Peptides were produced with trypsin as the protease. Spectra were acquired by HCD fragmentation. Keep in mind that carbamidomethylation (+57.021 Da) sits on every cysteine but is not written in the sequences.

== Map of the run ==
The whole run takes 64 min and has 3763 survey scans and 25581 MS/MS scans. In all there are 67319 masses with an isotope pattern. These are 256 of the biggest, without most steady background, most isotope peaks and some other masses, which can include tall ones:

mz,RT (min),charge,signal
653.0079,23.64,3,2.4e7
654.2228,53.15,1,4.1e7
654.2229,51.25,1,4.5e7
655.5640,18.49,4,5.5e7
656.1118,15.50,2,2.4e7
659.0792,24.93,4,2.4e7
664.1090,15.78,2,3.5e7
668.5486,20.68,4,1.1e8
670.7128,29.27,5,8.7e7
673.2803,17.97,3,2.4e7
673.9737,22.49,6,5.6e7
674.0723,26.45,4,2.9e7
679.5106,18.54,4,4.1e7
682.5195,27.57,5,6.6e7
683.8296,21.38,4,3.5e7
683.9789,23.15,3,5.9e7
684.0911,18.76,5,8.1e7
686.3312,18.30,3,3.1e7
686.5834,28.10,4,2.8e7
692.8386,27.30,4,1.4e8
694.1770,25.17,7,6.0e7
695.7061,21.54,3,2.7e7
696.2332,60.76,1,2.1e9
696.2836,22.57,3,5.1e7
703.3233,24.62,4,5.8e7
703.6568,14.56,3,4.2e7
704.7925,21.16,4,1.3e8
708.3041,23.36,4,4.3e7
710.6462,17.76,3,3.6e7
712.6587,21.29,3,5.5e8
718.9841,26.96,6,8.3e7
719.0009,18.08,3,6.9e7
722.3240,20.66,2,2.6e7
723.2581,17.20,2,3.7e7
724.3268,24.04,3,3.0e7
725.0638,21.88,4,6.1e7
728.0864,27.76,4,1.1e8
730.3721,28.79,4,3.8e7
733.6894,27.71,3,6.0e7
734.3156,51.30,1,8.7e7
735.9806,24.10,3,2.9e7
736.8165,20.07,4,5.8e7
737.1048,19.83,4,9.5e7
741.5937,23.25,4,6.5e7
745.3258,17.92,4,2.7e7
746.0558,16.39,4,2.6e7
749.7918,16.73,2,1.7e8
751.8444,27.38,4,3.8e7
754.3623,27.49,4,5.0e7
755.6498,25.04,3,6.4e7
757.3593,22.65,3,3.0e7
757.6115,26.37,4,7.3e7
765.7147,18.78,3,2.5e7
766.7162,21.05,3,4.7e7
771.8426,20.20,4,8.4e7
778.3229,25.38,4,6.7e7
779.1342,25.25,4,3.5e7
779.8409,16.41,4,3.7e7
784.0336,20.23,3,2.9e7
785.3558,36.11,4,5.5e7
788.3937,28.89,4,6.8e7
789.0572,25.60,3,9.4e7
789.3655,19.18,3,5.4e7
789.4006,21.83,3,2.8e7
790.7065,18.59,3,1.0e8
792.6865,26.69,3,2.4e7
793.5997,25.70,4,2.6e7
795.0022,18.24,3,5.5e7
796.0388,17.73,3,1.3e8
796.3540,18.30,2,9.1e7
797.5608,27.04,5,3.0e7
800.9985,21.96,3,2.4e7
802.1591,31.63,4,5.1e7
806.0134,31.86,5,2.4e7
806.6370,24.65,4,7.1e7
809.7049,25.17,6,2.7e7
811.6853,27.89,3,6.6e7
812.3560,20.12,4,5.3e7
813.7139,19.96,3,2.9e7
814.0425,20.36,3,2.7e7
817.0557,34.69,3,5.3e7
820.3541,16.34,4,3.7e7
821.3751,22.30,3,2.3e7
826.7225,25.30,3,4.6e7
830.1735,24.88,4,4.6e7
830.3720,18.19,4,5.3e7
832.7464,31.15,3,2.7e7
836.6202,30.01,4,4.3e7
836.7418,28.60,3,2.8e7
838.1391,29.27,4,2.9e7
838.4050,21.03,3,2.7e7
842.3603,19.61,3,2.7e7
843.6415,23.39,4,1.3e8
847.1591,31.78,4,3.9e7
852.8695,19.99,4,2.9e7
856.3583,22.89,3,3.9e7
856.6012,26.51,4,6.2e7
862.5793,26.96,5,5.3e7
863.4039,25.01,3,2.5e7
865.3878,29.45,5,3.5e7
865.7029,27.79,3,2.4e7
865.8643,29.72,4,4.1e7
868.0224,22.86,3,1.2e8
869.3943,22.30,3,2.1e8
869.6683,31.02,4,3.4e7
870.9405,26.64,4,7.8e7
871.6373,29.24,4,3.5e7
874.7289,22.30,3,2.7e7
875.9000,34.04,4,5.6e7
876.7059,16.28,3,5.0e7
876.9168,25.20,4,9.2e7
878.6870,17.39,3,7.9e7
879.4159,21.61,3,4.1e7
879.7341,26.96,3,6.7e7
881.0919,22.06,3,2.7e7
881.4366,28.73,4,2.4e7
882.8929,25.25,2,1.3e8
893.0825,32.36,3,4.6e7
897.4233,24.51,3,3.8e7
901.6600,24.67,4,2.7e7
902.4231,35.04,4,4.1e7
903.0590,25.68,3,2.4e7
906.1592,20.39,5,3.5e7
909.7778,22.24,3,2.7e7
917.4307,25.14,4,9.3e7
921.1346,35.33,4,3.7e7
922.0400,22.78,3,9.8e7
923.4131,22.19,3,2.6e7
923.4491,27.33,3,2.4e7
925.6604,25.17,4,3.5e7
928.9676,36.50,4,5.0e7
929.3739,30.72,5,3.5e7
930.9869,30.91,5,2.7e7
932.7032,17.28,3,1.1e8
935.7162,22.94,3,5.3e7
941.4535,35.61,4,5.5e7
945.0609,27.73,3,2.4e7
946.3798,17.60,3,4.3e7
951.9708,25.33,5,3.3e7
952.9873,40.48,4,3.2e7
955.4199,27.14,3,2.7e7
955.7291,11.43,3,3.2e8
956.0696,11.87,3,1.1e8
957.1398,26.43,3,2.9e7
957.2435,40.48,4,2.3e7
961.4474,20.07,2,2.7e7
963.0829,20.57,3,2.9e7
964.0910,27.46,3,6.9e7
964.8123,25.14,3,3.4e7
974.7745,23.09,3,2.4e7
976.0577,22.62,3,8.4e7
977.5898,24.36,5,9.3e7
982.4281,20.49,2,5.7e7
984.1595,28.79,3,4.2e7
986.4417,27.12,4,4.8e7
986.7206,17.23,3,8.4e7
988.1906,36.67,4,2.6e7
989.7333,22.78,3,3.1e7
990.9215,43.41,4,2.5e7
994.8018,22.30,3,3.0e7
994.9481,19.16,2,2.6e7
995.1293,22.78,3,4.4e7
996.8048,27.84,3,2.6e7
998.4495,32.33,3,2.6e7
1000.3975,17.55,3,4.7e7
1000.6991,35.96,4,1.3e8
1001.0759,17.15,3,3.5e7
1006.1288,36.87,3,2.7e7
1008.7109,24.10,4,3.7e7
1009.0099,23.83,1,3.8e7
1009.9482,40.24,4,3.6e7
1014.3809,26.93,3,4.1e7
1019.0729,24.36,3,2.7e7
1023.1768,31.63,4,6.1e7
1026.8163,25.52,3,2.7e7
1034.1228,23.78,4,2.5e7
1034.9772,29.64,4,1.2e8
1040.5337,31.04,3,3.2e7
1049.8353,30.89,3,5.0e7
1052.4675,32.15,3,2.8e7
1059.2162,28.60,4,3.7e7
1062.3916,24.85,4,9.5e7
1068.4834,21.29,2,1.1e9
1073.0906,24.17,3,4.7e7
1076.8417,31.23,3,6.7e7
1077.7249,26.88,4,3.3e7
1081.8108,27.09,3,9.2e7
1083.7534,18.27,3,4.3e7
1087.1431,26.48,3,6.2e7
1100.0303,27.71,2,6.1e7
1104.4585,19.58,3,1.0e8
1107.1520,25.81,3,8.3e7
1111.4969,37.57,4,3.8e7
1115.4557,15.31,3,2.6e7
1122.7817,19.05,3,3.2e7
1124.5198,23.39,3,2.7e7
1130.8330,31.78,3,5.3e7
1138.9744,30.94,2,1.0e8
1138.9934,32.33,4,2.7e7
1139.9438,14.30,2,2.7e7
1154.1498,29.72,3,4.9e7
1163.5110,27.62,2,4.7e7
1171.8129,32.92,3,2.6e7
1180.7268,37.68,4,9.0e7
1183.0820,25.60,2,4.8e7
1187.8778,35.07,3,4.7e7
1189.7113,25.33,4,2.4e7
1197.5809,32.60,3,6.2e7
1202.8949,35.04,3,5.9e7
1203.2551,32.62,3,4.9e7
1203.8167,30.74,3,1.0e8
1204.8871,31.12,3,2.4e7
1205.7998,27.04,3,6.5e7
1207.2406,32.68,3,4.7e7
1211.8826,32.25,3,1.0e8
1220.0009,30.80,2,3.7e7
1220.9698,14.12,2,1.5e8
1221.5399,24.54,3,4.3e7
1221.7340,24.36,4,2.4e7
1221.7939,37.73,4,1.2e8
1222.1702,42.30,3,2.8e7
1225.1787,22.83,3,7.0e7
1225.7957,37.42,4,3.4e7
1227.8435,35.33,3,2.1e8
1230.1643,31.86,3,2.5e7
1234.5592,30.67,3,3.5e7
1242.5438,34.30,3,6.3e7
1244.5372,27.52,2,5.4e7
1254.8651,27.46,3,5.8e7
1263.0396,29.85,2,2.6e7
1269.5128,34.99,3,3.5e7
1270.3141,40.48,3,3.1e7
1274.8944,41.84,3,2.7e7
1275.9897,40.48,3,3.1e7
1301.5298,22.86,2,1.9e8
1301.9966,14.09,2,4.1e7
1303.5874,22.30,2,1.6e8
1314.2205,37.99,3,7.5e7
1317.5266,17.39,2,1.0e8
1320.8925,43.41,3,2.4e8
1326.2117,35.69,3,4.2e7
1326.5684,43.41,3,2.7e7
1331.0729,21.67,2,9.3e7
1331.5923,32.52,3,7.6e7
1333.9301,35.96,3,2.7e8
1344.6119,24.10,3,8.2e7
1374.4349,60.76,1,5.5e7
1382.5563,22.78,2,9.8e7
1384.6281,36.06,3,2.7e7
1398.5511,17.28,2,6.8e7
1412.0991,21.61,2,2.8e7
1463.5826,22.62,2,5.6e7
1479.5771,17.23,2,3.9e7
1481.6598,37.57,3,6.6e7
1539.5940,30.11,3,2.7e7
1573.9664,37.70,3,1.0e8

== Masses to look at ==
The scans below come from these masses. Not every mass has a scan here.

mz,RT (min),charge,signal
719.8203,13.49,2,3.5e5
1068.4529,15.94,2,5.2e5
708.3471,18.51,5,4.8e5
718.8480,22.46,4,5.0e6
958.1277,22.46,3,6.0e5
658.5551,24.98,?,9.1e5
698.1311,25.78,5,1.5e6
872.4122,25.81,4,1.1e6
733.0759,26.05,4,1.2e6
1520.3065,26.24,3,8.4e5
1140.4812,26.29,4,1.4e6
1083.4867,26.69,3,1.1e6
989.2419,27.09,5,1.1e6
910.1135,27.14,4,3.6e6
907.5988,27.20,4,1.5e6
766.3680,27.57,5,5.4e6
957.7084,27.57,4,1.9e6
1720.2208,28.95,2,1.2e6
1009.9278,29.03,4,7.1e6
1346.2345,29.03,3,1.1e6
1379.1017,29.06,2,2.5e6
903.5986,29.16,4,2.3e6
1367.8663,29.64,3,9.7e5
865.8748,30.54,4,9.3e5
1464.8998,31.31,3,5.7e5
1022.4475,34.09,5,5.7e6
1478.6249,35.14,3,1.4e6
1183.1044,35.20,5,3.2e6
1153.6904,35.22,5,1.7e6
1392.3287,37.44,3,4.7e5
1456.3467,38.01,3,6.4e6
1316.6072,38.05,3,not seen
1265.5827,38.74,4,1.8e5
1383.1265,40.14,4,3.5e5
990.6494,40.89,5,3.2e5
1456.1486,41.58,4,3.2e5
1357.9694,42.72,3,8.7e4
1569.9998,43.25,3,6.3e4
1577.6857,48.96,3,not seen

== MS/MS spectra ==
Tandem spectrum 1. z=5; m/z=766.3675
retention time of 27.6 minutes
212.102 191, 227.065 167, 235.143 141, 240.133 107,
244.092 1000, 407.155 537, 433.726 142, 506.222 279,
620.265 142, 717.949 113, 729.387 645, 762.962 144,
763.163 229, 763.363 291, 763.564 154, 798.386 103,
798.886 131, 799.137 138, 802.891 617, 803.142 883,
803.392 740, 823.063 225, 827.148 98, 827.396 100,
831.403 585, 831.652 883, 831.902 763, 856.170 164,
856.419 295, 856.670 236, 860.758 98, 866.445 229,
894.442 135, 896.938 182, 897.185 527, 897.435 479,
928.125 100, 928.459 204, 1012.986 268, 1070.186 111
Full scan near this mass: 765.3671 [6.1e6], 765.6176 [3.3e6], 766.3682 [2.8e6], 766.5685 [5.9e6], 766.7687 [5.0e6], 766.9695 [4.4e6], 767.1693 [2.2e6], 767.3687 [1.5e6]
Best candidate: DQYVNPNSQTTLGQEKPSEQEMSEIKHPETINR
Match confidence: 0.90
Interpreted peaks: {"227.065": "b2-17", "244.092": "b2", "407.155": "b3", "433.726": "y7^2", "506.222": "b4", "620.265": "b5", "729.387": "y6", "762.962": "p-17^5", "763.163": "p-17^5+i", "763.363": "p-17^5+2i", "763.564": "p-17^5+3i", "823.063": "y21^3", "856.419": "y14^2", "860.758": "y22^3", "866.445": "y7", "894.442": "y23^3", "928.125": "y24^3", "928.459": "y24^3+i", "1012.986": "y17^2", "1070.186": "y28^3"}

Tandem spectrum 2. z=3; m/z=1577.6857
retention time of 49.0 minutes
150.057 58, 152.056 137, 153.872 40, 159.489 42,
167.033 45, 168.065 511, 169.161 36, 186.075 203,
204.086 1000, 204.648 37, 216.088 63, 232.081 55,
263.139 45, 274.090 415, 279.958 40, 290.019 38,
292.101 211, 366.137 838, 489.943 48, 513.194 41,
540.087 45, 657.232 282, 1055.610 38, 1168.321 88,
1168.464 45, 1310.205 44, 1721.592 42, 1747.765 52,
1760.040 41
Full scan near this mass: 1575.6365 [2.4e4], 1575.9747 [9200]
Best candidate: no peptide assigned

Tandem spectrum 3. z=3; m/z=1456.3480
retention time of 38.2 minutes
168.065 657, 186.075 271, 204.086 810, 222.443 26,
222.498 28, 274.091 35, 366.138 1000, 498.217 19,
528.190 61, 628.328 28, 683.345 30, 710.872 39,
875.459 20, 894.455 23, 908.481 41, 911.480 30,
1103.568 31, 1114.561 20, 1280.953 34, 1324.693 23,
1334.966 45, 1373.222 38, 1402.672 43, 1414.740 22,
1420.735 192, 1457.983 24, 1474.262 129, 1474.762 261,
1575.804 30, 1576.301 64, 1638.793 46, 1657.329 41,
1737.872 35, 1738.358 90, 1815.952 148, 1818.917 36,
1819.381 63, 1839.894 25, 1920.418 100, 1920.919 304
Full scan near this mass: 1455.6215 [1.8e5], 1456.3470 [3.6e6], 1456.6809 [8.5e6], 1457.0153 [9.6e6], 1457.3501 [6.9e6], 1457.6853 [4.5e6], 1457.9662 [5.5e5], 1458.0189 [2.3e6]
Best candidate: no peptide assigned

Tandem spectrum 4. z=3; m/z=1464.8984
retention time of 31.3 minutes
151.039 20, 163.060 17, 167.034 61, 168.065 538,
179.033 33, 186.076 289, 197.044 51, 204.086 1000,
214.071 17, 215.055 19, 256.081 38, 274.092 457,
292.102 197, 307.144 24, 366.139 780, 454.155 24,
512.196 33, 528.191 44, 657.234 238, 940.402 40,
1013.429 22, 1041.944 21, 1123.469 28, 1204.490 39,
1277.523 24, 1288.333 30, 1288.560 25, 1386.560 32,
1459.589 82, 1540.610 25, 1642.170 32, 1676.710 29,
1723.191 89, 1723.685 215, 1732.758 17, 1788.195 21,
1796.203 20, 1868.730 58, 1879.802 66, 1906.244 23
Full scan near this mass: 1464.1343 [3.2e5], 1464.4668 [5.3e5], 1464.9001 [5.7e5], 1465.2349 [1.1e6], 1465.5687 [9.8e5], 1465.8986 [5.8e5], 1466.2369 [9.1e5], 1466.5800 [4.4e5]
Best candidate: unidentified

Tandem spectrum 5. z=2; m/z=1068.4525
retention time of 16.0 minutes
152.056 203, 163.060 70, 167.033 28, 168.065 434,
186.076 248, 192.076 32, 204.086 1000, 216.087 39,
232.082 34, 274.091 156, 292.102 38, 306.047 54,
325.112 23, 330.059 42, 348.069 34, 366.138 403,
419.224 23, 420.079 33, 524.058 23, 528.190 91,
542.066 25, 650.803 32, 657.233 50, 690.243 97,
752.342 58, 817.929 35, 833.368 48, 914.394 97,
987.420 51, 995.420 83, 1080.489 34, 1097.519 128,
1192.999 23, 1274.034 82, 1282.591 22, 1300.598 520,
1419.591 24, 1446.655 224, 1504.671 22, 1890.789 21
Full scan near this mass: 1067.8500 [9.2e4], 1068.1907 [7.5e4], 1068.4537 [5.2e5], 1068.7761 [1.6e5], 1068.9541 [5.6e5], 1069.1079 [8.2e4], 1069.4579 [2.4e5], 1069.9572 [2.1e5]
Best candidate: no reliable match

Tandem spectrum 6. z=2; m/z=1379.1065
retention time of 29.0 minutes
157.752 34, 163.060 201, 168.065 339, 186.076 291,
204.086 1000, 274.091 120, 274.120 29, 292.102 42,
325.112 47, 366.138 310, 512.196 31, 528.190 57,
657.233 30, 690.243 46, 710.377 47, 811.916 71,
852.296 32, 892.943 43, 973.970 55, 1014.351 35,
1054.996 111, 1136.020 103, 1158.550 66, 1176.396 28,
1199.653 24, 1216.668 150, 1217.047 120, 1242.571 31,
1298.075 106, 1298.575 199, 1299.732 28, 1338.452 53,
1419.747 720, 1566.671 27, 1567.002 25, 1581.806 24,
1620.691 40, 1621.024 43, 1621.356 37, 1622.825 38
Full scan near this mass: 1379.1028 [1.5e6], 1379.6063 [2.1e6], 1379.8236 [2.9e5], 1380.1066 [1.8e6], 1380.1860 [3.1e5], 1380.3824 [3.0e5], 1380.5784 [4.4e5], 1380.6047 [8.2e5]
Best candidate: unidentified

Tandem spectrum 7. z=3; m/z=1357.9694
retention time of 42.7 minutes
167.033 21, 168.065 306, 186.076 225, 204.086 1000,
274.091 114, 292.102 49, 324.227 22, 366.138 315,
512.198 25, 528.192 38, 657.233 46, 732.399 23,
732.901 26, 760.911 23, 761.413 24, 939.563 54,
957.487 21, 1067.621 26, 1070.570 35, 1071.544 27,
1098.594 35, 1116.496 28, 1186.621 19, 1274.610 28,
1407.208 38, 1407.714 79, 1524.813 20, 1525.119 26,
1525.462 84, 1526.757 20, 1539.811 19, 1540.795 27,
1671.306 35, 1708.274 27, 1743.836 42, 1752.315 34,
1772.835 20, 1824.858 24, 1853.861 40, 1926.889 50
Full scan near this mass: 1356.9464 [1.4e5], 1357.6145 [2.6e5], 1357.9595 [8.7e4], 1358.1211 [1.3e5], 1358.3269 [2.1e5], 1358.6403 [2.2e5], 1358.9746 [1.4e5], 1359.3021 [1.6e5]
Best candidate: none found

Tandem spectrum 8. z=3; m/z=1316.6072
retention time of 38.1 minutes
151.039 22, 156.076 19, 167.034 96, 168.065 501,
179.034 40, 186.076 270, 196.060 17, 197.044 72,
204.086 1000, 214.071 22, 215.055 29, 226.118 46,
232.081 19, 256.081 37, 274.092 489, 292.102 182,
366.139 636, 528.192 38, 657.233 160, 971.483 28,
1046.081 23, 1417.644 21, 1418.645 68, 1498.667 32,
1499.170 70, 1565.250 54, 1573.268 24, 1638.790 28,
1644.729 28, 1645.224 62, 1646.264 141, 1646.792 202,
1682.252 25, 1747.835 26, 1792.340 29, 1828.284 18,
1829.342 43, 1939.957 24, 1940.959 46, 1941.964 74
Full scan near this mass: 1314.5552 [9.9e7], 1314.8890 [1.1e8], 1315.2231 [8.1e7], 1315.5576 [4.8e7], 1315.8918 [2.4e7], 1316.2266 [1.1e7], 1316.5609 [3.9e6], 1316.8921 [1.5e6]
Best candidate: unidentified

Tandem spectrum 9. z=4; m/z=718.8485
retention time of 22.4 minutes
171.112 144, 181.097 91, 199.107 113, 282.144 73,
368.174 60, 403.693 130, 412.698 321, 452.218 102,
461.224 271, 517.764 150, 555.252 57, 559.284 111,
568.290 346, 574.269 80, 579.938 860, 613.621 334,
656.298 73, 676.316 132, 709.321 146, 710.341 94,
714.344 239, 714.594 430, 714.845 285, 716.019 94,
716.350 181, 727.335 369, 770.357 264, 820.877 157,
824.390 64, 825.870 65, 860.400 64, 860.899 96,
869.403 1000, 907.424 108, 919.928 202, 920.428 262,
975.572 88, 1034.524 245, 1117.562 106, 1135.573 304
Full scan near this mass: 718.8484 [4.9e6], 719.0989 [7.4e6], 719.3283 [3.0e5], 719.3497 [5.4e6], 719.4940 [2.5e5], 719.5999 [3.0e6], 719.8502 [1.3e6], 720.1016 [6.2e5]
Best candidate: ATGSTHTAPPITPTTSGTSQAHSSFSTNK
Match confidence: 0.90
Interpreted peaks: {"171.112": "TP-28 internal", "181.097": "TP-18 internal", "199.107": "TP internal", "403.693": "b9-18^2", "412.698": "b9^2", "452.218": "b10-18^2", "461.224": "b10^2", "517.764": "b11^2", "555.252": "b6", "559.284": "b12-18^2", "568.290": "b12^2", "579.938": "y17^3", "613.621": "y18^3", "656.298": "b7", "676.316": "y13^2", "709.321": "b8-18", "714.344": "p-18^4", "714.594": "p-17^4", "714.845": "p-17^4+i", "716.019": "y21^3", "716.350": "y21^3+i", "727.335": "b8", "820.877": "y16^2", "824.390": "b9", "860.400": "y17-18^2", "860.899": "y17-18^2+i", "869.403": "y17^2", "907.424": "y8", "919.928": "y18^2", "920.428": "y18^2+i", "1034.524": "b11", "1117.562": "b12-18", "1135.573": "b12"}

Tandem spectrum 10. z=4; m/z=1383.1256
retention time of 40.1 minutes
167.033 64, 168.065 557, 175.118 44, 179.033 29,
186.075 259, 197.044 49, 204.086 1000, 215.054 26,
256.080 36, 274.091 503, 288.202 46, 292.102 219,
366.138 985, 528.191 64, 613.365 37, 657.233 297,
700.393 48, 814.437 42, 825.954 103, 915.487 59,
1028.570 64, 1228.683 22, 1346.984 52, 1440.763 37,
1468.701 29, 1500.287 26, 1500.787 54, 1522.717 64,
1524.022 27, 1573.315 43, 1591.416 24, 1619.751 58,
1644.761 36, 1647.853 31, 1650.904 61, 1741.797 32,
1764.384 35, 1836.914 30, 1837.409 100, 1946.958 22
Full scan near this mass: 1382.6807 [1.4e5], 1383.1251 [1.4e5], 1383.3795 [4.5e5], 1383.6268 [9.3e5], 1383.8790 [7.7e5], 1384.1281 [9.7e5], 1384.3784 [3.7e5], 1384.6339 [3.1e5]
Best candidate: RSNYTPITNVPPEVTVLTNSPVELR, glycosylated (about 2733 Da of glycan, composition uncertain)
Match confidence: 0.90
Interpreted peaks: {"168.065": "HexNAc-2H2O", "175.118": "y1", "186.075": "HexNAc-H2O", "204.086": "HexNAc", "274.091": "NeuAc-H2O", "288.202": "y2", "292.102": "NeuAc", "366.138": "HexHexNAc", "528.191": "Hex2HexNAc", "613.365": "y5", "657.233": "HexHexNAcNeuAc", "700.393": "y6", "814.437": "y7", "825.954": "y15^2", "915.487": "y8", "1028.570": "y9", "1228.683": "y11", "1500.287": "Y1^2", "1500.787": "Y1^2+i", "1573.315": "Y1+Fuc^2", "1650.904": "y15"}

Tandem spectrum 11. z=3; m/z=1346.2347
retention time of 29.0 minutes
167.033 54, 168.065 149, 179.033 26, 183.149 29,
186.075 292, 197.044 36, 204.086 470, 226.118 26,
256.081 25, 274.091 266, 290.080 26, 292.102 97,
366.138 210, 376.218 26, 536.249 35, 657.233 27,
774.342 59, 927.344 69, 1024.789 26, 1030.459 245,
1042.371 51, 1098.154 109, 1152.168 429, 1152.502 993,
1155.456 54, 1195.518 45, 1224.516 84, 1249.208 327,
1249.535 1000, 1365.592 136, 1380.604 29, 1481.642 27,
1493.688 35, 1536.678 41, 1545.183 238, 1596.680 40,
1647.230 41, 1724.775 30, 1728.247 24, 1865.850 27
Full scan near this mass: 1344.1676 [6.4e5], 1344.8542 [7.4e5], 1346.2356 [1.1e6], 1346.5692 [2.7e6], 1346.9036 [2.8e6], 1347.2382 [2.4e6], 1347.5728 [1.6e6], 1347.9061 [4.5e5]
Best candidate: KLCEQDSTFDGVTDKPILDCCACGTAK with O-linked sugar of composition HexNAc1Hex1NeuAc2 (+947.323 Da); the site is not settled
Match confidence: 0.90
Interpreted peaks: {"168.065": "HexNAc-2H2O", "186.075": "HexNAc-H2O", "204.086": "HexNAc", "274.091": "NeuAc-H2O", "290.080": "CE internal", "292.102": "NeuAc", "366.138": "HexHexNAc", "376.218": "y4", "536.249": "y5", "657.233": "HexHexNAcNeuAc", "774.342": "b6", "927.344": "y8", "1030.459": "Y0^3", "1042.371": "y9", "1098.154": "Y1^3", "1155.456": "y10", "1224.516": "b10", "1365.592": "y12", "1380.604": "b12", "1481.642": "b13", "1493.688": "y13", "1545.183": "Y0^2", "1596.680": "b14", "1724.775": "b15", "1865.850": "y17"}

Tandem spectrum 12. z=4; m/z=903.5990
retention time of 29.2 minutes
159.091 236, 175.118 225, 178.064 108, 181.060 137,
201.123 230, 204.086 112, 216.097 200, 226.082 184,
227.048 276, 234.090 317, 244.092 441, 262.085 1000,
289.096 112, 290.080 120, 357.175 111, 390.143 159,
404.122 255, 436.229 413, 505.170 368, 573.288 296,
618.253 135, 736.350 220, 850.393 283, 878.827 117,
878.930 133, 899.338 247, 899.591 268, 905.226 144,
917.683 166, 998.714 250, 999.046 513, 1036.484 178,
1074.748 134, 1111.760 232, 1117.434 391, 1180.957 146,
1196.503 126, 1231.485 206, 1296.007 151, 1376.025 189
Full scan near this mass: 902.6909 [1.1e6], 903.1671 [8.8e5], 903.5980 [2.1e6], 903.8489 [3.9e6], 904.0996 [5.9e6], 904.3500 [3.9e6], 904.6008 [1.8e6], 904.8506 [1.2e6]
Best candidate: TCQDINECETTNECREDEMCWNYHGGFR
Match confidence: 0.99
Interpreted peaks: {"159.091": "immonium W", "175.118": "y1", "216.097": "TN internal", "234.090": "a2", "244.092": "QD internal", "262.085": "b2", "289.096": "CQ internal", "290.080": "EC internal", "357.175": "QDI internal", "390.143": "b3", "404.122": "CQD internal", "436.229": "y4", "505.170": "b4", "573.288": "y5", "618.253": "b5", "736.350": "y6", "850.393": "y7", "899.338": "p-17^4", "899.591": "p-17^4+i", "917.683": "y21^3", "998.714": "y23^3", "999.046": "y23^3+i", "1074.748": "y25^3", "1117.434": "y26^3", "1180.957": "y18^2", "1196.503": "y9", "1231.485": "y19^2", "1296.007": "y20^2", "1376.025": "y21^2"}

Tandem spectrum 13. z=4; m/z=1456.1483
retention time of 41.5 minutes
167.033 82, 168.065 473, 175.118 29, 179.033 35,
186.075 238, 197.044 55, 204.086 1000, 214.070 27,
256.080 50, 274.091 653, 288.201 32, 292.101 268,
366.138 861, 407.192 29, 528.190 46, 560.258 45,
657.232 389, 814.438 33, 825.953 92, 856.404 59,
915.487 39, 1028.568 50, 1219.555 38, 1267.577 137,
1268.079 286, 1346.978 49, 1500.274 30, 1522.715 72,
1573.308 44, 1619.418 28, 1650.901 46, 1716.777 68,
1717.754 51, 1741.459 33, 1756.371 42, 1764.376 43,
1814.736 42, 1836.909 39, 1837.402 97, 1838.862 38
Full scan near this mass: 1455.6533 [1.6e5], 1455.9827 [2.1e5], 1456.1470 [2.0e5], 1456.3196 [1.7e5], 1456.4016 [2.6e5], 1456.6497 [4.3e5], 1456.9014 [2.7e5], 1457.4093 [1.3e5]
Best candidate: RSNYTPITNVPPEVTVLTNSPVELR with an N-glycan of about 3024 Da, composition not settled, taking the precursor as the M+1 isotope peak
Match confidence: 0.90
Interpreted peaks: {"168.065": "HexNAc-2H2O", "175.118": "y1", "186.075": "HexNAc-H2O", "204.086": "HexNAc", "274.091": "NeuAc-H2O", "288.201": "y2", "292.101": "NeuAc", "366.138": "HexHexNAc", "528.190": "Hex2HexNAc", "657.232": "HexHexNAcNeuAc", "814.438": "y7", "825.953": "y15^2", "915.487": "y8", "1028.568": "y9", "1500.274": "Y1^2", "1573.308": "Y1+Fuc^2", "1650.901": "y15"}

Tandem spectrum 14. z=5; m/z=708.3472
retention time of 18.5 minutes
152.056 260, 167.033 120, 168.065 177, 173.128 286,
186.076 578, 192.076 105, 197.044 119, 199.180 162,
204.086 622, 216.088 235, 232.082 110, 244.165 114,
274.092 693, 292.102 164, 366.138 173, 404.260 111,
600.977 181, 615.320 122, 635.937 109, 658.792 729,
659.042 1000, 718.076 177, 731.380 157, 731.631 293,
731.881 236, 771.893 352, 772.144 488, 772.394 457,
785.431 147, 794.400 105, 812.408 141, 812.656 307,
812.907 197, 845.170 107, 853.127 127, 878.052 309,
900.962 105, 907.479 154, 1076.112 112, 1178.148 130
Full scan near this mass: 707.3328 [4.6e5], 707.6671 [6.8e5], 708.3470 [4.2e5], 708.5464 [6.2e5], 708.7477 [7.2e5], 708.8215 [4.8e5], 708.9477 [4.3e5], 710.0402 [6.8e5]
Best candidate: no confident match

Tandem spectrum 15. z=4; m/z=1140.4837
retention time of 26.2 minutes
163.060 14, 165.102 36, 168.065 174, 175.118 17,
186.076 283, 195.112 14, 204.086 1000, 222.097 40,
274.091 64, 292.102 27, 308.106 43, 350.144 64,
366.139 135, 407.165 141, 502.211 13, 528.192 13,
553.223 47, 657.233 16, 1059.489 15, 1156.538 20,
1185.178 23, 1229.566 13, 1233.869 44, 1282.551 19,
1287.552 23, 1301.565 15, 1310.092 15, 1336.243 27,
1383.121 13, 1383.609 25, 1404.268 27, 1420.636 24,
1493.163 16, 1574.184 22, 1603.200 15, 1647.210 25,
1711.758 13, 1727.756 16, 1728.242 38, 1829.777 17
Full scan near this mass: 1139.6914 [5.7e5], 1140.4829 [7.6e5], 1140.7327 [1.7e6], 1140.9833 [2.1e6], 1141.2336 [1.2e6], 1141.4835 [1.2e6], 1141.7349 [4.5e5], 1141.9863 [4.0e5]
Best candidate: not identified

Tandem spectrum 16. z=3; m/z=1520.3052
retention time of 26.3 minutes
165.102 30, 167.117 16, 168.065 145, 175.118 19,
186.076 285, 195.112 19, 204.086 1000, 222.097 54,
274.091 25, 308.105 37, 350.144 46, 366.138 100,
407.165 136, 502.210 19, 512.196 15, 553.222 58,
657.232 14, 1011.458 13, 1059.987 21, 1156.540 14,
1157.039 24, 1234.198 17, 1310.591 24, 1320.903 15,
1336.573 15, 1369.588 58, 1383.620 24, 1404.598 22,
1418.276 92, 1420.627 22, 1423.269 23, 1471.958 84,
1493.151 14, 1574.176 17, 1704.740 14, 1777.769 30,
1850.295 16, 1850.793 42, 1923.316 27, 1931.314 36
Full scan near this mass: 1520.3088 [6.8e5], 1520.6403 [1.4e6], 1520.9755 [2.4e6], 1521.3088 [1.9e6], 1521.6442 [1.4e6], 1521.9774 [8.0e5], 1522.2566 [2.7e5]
Best candidate: none found

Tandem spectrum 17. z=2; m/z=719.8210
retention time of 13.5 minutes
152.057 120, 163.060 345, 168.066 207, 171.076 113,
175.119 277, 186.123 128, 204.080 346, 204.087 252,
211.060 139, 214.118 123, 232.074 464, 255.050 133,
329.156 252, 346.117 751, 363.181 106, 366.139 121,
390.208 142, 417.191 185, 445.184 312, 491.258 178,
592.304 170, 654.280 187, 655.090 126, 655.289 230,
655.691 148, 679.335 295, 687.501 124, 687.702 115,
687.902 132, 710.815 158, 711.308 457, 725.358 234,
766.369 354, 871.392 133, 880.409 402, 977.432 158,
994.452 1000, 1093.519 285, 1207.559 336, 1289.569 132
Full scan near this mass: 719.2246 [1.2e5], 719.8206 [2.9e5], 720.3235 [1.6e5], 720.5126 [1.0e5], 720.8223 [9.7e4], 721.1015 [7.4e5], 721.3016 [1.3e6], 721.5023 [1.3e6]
Best candidate: CANVNNSSTTSQR
Match confidence: 0.99
Interpreted peaks: {"175.119": "y1", "186.123": "NV-28 internal", "204.080": "a2", "214.118": "NV internal", "232.074": "b2", "346.117": "b3", "390.208": "y3", "417.191": "a4", "445.184": "b4", "491.258": "y4", "592.304": "y5", "679.335": "y6", "710.815": "p-18^2", "711.308": "p-17^2", "766.369": "y7", "880.409": "y8", "977.432": "y9-17", "994.452": "y9", "1093.519": "y10", "1207.559": "y11"}

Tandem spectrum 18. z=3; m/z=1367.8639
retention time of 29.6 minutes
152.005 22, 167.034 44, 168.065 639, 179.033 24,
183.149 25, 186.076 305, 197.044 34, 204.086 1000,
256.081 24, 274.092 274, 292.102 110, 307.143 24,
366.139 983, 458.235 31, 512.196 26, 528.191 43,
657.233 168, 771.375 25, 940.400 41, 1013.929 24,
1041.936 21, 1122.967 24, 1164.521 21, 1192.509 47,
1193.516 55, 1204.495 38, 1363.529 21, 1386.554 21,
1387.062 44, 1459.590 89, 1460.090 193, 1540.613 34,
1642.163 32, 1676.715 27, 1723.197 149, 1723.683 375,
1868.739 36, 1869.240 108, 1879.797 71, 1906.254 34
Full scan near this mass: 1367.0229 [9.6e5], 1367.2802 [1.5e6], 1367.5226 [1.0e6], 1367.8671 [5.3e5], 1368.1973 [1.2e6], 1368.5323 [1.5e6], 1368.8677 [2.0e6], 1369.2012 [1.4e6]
Best candidate: unassigned

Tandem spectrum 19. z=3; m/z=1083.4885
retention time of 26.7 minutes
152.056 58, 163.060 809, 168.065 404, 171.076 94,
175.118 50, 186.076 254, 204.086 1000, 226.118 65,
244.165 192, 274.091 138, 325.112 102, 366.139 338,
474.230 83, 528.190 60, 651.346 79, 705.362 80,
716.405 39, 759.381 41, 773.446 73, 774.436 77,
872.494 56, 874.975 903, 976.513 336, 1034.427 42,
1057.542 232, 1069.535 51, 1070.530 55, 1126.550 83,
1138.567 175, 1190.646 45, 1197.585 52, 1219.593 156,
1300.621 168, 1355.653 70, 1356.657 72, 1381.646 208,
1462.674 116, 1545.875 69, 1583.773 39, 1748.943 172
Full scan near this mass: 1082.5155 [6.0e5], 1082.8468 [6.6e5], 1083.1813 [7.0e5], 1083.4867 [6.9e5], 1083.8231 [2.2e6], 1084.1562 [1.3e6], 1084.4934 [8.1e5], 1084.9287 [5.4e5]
Best candidate: KNLTLMATTSQLPK, glycosylated (about 1703 Da of glycan, composition uncertain)
Match confidence: 0.90
Interpreted peaks: {"168.065": "HexNAc-2H2O", "186.076": "HexNAc-H2O", "204.086": "HexNAc", "226.118": "b2-17", "244.165": "y2", "366.139": "HexHexNAc", "528.190": "Hex2HexNAc", "651.346": "Y2^3", "705.362": "Y3^3", "759.381": "Y4^3", "773.446": "Y0^2", "774.436": "y7", "874.975": "Y1^2", "976.513": "y9", "1057.542": "Y3^2", "1138.567": "Y4^2", "1190.646": "y11", "1219.593": "Y5^2", "1545.875": "Y0", "1748.943": "Y1"}

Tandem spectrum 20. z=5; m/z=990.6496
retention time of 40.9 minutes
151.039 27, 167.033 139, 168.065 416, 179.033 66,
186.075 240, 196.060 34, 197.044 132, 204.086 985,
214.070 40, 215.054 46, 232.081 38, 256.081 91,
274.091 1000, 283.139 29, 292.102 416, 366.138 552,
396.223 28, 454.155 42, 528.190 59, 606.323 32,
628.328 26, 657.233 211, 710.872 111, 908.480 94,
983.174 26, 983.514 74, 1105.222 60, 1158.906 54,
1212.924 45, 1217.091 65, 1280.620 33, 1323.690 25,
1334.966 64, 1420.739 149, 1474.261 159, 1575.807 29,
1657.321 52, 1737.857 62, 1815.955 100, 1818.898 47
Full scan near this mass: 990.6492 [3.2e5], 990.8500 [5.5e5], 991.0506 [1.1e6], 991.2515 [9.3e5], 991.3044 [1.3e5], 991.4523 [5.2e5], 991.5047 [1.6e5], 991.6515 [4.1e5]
Best candidate: no confident match

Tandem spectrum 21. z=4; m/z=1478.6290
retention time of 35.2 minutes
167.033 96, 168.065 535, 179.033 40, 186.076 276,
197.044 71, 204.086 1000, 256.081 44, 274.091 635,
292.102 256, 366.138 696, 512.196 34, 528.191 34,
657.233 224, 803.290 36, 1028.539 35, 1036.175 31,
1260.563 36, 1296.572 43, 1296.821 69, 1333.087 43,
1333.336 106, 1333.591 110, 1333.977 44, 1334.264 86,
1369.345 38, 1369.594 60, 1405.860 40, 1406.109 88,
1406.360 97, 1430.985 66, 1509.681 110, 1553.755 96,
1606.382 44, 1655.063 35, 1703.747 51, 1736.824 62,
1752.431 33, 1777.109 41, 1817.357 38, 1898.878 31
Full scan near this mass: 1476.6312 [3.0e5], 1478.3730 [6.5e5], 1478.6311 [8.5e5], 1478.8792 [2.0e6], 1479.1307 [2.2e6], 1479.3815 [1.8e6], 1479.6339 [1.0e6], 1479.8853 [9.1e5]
Best candidate: unknown

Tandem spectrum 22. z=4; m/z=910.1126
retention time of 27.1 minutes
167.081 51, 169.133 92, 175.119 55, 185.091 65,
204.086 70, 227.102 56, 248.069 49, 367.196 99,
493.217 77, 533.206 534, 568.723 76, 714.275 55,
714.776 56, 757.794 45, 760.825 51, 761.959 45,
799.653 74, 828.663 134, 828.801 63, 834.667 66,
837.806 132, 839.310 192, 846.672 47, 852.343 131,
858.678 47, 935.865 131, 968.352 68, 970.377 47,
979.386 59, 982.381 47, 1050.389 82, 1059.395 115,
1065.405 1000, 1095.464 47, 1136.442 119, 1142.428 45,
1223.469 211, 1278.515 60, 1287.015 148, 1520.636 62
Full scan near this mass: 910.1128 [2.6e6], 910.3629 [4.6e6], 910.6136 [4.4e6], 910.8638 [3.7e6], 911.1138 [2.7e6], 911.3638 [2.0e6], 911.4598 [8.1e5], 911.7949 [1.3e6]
Best candidate: CPAHSHYELCGDSCPVSCPSLSAPEGCESACR
Match confidence: 0.90
Interpreted peaks: {"167.081": "PS-18 internal", "175.119": "y1", "185.091": "PS internal", "227.102": "PE internal", "248.069": "SC internal", "493.217": "y4", "533.206": "y9^2", "568.723": "y10^2", "714.275": "b12^2", "714.776": "b12^2+i", "757.794": "b13^2", "760.825": "y14^2", "828.801": "b14-18^2", "834.667": "b22^3", "837.806": "b14^2", "839.310": "y7", "935.865": "b16^2", "968.352": "y8", "970.377": "b17-18^2", "979.386": "b17^2", "982.381": "b8", "1050.389": "b18-18^2", "1059.395": "b18^2", "1065.405": "y9", "1095.464": "b9", "1136.442": "y10", "1142.428": "b20-18^2", "1223.469": "y11", "1287.015": "b23^2", "1520.636": "y14"}

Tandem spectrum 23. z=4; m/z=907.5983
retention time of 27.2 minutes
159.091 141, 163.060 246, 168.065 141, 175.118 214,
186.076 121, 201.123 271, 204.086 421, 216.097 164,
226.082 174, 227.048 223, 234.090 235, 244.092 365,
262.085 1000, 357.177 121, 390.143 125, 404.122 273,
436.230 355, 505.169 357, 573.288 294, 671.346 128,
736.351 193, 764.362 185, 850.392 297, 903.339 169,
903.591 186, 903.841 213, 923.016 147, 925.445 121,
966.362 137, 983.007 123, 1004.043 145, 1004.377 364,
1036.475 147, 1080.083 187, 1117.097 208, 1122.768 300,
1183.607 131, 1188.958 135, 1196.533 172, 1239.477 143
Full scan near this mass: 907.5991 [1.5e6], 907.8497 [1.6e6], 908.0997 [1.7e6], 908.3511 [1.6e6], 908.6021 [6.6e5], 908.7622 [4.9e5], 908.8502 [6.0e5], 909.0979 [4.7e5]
Against scan 12, the neutral mass is about 16.00 Da heavier. Shared peaks include that scan's b2, b3, b4, y1, y4, y5, y6 and y7. Shifted by that mass, divided by the ion's charge: that scan's y18^2 to 1188.958, y19^2 to 1239.477, y21^3 to 923.016, y23^3 to 1004.043, y25^3 to 1080.083.
Best candidate: TCQDINECETTNECREDEM[Oxidation]CWNYHGGFR
Match confidence: 0.90
Interpreted peaks: {"159.091": "immonium W", "175.118": "y1", "216.097": "TN internal", "234.090": "a2", "244.092": "QD internal", "262.085": "b2", "357.177": "QDI internal", "390.143": "b3", "404.122": "CQD internal", "436.230": "y4", "505.169": "b4", "573.288": "y5", "736.351": "y6", "850.392": "y7", "903.339": "p-17^4", "903.591": "p-17^4+i", "903.841": "p-17^4+2i", "923.016": "y21^3", "1004.043": "y23^3", "1004.377": "y23^3+i", "1036.475": "y8", "1080.083": "y25^3", "1122.768": "y26^3", "1188.958": "y18^2", "1239.477": "y19^2"}

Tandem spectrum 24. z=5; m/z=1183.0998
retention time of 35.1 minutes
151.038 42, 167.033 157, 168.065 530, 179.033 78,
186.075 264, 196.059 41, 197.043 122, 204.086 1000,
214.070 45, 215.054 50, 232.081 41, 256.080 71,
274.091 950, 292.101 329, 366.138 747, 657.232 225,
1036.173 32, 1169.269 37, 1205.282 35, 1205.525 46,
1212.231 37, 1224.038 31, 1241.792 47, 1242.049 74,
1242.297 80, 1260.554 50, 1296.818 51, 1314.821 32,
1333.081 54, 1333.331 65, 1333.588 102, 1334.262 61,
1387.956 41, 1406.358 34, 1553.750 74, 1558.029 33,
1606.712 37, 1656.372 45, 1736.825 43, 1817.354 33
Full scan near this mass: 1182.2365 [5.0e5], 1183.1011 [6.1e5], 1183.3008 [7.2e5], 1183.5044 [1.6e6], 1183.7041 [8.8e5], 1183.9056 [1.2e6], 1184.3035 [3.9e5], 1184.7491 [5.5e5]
Best candidate: no peptide assigned

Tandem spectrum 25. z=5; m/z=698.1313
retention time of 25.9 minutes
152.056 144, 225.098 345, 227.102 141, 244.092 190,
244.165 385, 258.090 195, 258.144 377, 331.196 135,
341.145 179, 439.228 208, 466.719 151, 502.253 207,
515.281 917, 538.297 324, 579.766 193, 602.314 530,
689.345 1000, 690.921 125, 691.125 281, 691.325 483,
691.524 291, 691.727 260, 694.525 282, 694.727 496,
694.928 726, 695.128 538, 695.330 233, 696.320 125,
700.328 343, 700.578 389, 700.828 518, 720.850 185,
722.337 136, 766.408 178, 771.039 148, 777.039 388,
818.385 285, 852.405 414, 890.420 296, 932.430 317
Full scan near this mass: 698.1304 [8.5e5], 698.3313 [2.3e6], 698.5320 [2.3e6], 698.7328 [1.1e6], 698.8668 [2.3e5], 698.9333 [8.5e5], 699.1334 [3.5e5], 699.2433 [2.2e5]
Best candidate: HSTIVLDTNDKESPTASKPCFPENESSPSSPK
Match confidence: 0.90
Interpreted peaks: {"225.098": "b2", "227.102": "PE internal", "244.092": "EN internal", "244.165": "y2", "258.090": "PC internal", "258.144": "y5^2", "331.196": "y3", "341.145": "PEN internal", "439.228": "b4", "466.719": "y9^2", "515.281": "y5", "538.297": "b5", "579.766": "y11^2", "602.314": "y6", "689.345": "y7", "694.525": "p-18^5", "694.727": "p-17^5", "694.928": "p-17^5+i", "695.128": "p-17^5+2i", "695.330": "p-17^5+3i", "720.850": "b13^2", "766.408": "b7", "777.039": "b21^3", "818.385": "y8", "852.405": "b23^3", "890.420": "b24^3", "932.430": "y9"}

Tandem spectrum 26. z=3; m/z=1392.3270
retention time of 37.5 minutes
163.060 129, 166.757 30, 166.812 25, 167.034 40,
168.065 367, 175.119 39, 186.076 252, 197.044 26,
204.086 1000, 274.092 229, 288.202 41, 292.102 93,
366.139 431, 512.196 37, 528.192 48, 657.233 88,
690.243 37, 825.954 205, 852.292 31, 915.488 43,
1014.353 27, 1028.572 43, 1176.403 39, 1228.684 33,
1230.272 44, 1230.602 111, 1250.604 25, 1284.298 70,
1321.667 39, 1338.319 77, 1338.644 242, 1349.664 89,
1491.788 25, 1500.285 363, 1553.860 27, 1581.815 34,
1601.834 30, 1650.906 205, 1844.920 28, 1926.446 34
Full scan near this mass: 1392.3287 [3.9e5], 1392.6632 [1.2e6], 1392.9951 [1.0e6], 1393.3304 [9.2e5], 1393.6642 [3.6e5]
Best candidate: RSNYTPITNVPPEVTVLTNSPVELR plus an N-glycan near 1378 Da; its composition is open
Match confidence: 0.90
Interpreted peaks: {"168.065": "HexNAc-2H2O", "175.119": "y1", "186.076": "HexNAc-H2O", "204.086": "HexNAc", "288.202": "y2", "366.139": "HexHexNAc", "528.192": "Hex2HexNAc", "825.954": "y15^2", "915.488": "y8", "1028.572": "y9", "1228.684": "y11", "1230.272": "Y5^3", "1230.602": "Y5^3+i", "1500.285": "Y1^2", "1553.860": "y14", "1601.834": "Y2^2", "1650.906": "y15"}

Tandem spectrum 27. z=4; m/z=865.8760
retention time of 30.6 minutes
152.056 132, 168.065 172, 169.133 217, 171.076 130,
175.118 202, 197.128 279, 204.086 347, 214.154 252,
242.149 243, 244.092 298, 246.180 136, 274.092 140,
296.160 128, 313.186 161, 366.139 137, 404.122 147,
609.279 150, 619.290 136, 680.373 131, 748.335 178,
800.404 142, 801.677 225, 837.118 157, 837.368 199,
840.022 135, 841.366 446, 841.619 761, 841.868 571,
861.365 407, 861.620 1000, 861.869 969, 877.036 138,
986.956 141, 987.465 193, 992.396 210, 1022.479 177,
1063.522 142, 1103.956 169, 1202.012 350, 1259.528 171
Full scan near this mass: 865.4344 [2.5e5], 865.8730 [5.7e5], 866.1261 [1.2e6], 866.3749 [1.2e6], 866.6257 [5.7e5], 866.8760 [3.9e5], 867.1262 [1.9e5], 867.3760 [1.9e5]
Best candidate: QLACDQVQDPVCDTDHMEHNNLCTLYQR
Match confidence: 0.90
Interpreted peaks: {"175.118": "y1", "214.154": "a2", "242.149": "b2", "296.160": "b3-17", "313.186": "b3", "404.122": "CDQ internal", "680.373": "y5", "801.677": "y19^3", "840.022": "y20^3", "861.365": "p-18^4", "861.620": "p-17^4", "861.869": "p-17^4+i", "1103.956": "y17^2", "1202.012": "y19^2", "1259.528": "y20^2"}

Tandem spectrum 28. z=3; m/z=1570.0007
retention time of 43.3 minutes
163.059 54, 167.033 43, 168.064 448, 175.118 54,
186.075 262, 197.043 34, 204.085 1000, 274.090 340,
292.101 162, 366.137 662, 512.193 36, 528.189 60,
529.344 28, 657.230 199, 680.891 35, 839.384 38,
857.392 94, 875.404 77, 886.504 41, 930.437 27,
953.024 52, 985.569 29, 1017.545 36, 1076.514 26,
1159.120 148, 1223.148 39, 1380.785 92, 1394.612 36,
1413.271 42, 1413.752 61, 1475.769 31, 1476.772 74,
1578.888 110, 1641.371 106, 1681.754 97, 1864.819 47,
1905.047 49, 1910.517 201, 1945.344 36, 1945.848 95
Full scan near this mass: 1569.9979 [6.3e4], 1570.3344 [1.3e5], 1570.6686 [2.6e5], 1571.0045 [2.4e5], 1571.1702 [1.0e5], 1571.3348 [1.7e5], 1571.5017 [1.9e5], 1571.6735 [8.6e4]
Best candidate: no peptide assigned

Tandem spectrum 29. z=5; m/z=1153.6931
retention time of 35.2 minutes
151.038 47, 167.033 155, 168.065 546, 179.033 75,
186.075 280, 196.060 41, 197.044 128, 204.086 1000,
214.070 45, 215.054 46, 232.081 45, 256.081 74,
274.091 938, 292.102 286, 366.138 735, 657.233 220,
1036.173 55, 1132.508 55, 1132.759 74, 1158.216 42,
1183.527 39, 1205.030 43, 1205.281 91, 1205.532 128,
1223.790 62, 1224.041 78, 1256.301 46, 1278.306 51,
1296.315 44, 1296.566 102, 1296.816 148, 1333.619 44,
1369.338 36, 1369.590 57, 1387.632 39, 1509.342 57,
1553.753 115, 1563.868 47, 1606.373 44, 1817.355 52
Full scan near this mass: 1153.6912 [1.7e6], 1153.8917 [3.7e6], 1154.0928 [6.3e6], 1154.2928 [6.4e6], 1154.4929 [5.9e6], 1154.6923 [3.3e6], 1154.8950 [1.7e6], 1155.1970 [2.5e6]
Best candidate: no confident match

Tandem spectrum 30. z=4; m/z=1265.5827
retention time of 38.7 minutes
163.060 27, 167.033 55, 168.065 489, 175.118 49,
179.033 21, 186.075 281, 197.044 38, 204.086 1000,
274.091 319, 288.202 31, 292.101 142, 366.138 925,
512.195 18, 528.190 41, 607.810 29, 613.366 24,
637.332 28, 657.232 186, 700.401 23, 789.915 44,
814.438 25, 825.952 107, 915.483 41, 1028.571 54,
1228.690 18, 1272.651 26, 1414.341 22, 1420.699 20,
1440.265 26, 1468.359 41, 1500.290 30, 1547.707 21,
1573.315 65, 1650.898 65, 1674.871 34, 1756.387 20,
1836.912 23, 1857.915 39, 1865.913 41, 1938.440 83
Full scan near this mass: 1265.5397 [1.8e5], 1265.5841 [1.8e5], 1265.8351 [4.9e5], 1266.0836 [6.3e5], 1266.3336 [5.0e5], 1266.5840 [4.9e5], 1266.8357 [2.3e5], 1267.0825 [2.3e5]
Best candidate: RSN[Glycan:HexNAc5Hex5Fuc1NeuAc1]YTPITNVPPEVTVLTNSPVELR
Match confidence: 0.90
Interpreted peaks: {"168.065": "HexNAc-2H2O", "175.118": "y1", "186.075": "HexNAc-H2O", "204.086": "HexNAc", "274.091": "NeuAc-H2O", "288.202": "y2", "292.101": "NeuAc", "366.138": "HexHexNAc", "512.195": "HexHexNAcFuc", "528.190": "Hex2HexNAc", "613.366": "y5", "657.232": "HexHexNAcNeuAc", "700.401": "y6", "814.438": "y7", "825.952": "y15^2", "915.483": "y8", "1028.571": "y9", "1228.690": "y11", "1500.290": "Y1^2", "1573.315": "Y1+Fuc^2", "1650.898": "y15"}

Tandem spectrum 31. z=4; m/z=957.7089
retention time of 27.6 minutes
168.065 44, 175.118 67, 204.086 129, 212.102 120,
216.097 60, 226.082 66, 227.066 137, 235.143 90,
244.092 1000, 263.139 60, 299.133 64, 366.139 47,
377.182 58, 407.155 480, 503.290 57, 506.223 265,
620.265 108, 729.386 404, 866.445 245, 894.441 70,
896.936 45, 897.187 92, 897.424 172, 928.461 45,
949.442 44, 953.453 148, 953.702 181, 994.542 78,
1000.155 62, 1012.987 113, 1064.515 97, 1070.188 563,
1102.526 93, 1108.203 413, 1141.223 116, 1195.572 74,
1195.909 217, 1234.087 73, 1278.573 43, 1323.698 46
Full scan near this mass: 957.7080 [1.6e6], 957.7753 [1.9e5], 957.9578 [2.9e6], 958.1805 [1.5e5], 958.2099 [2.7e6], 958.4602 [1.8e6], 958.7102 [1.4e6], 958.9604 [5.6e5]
The same neutral mass as scan 1, at another charge and at about the same time. Shared peaks include scan 1's b3, b4, b5, y6, y7, y17^2, y23^3 and y28^3.
Best candidate: DQYVNPNSQTTLGQEKPSEQEMSEIKHPETINR
Match confidence: 0.90
Interpreted peaks: {"175.118": "y1", "212.102": "NP internal", "216.097": "a2", "226.082": "b2-18", "227.066": "b2-17", "235.143": "YV-28 internal", "244.092": "b2", "263.139": "YV internal", "299.133": "PNS internal", "377.182": "YVN internal", "407.155": "b3", "503.290": "y4", "506.223": "b4", "620.265": "b5", "729.386": "y6", "866.445": "y7", "894.441": "y23^3", "896.936": "y31^4", "897.187": "y31^4+i", "953.453": "p-17^4", "953.702": "p-17^4+i", "994.542": "y8", "1012.987": "y17^2", "1070.188": "y28^3", "1108.203": "y29^3", "1141.223": "y30^3", "1195.572": "y31^3", "1195.909": "y31^3+i", "1234.087": "y21^2", "1323.698": "y11"}

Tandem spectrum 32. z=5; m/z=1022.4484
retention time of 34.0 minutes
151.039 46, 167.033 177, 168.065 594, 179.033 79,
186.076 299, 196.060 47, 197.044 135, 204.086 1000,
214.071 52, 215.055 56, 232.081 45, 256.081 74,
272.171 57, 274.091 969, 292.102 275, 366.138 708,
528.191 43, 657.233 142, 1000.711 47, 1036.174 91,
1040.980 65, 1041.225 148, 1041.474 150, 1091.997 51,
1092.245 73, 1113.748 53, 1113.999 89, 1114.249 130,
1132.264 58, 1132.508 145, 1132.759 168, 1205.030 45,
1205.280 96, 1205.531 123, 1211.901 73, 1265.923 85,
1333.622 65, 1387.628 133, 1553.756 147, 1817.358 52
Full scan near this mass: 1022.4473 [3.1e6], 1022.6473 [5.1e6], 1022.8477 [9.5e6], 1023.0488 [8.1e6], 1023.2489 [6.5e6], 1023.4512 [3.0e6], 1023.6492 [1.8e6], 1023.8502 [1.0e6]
Best candidate: no confident match

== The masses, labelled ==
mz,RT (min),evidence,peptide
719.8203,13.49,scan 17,CANVNNSSTTSQR
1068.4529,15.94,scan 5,unknown
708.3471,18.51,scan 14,unknown
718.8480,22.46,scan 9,ATGSTHTAPPITPTTSGTSQAHSSFSTNK
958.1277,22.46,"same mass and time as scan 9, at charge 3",ATGSTHTAPPITPTTSGTSQAHSSFSTNK
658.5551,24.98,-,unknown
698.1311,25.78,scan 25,HSTIVLDTNDKESPTASKPCFPENESSPSSPK
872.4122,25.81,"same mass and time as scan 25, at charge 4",HSTIVLDTNDKESPTASKPCFPENESSPSSPK
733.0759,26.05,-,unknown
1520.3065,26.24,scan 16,unknown
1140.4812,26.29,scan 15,unknown
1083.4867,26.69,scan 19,KNLTLMATTSQLPK carrying about 1703 Da of N-glycan of unsettled composition
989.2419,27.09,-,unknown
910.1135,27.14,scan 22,CPAHSHYELCGDSCPVSCPSLSAPEGCESACR
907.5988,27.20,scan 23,TCQDINECETTNECREDEM[Oxidation]CWNYHGGFR
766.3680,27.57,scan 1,DQYVNPNSQTTLGQEKPSEQEMSEIKHPETINR
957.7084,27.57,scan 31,DQYVNPNSQTTLGQEKPSEQEMSEIKHPETINR
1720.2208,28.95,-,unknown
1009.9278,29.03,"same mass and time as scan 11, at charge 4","KLCEQDSTFDGVTDKPILDCCACGTAK and O-linked sugar of composition HexNAc1Hex1NeuAc2 (+947.323 Da), position not fixed by the fragments"
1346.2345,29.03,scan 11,"KLCEQDSTFDGVTDKPILDCCACGTAK, carrying O-linked sugar of composition HexNAc1Hex1NeuAc2 (+947.323 Da) at an undetermined site"
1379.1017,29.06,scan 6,unknown
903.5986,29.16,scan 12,TCQDINECETTNECREDEMCWNYHGGFR
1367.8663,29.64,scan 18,unknown
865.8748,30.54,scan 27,QLACDQVQDPVCDTDHMEHNNLCTLYQR
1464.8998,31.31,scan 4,unknown
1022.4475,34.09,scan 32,unknown
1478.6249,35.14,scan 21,unknown
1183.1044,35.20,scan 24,unknown
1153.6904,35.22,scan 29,unknown
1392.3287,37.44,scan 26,RSNYTPITNVPPEVTVLTNSPVELR carrying about 1378 Da of N-glycan of unsettled composition
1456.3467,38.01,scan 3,unknown
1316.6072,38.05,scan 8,unknown
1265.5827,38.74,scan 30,RSN[Glycan:HexNAc5Hex5Fuc1NeuAc1]YTPITNVPPEVTVLTNSPVELR
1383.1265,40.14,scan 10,"RSNYTPITNVPPEVTVLTNSPVELR with an N-glycan of about 2733 Da, composition not settled"
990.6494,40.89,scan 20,unknown
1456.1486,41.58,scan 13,"RSNYTPITNVPPEVTVLTNSPVELR plus an N-glycan near 3024 Da; its composition is open, taking the precursor as the M+1 isotope peak"
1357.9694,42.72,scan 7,unknown
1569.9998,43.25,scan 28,unknown
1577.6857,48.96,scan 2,unknown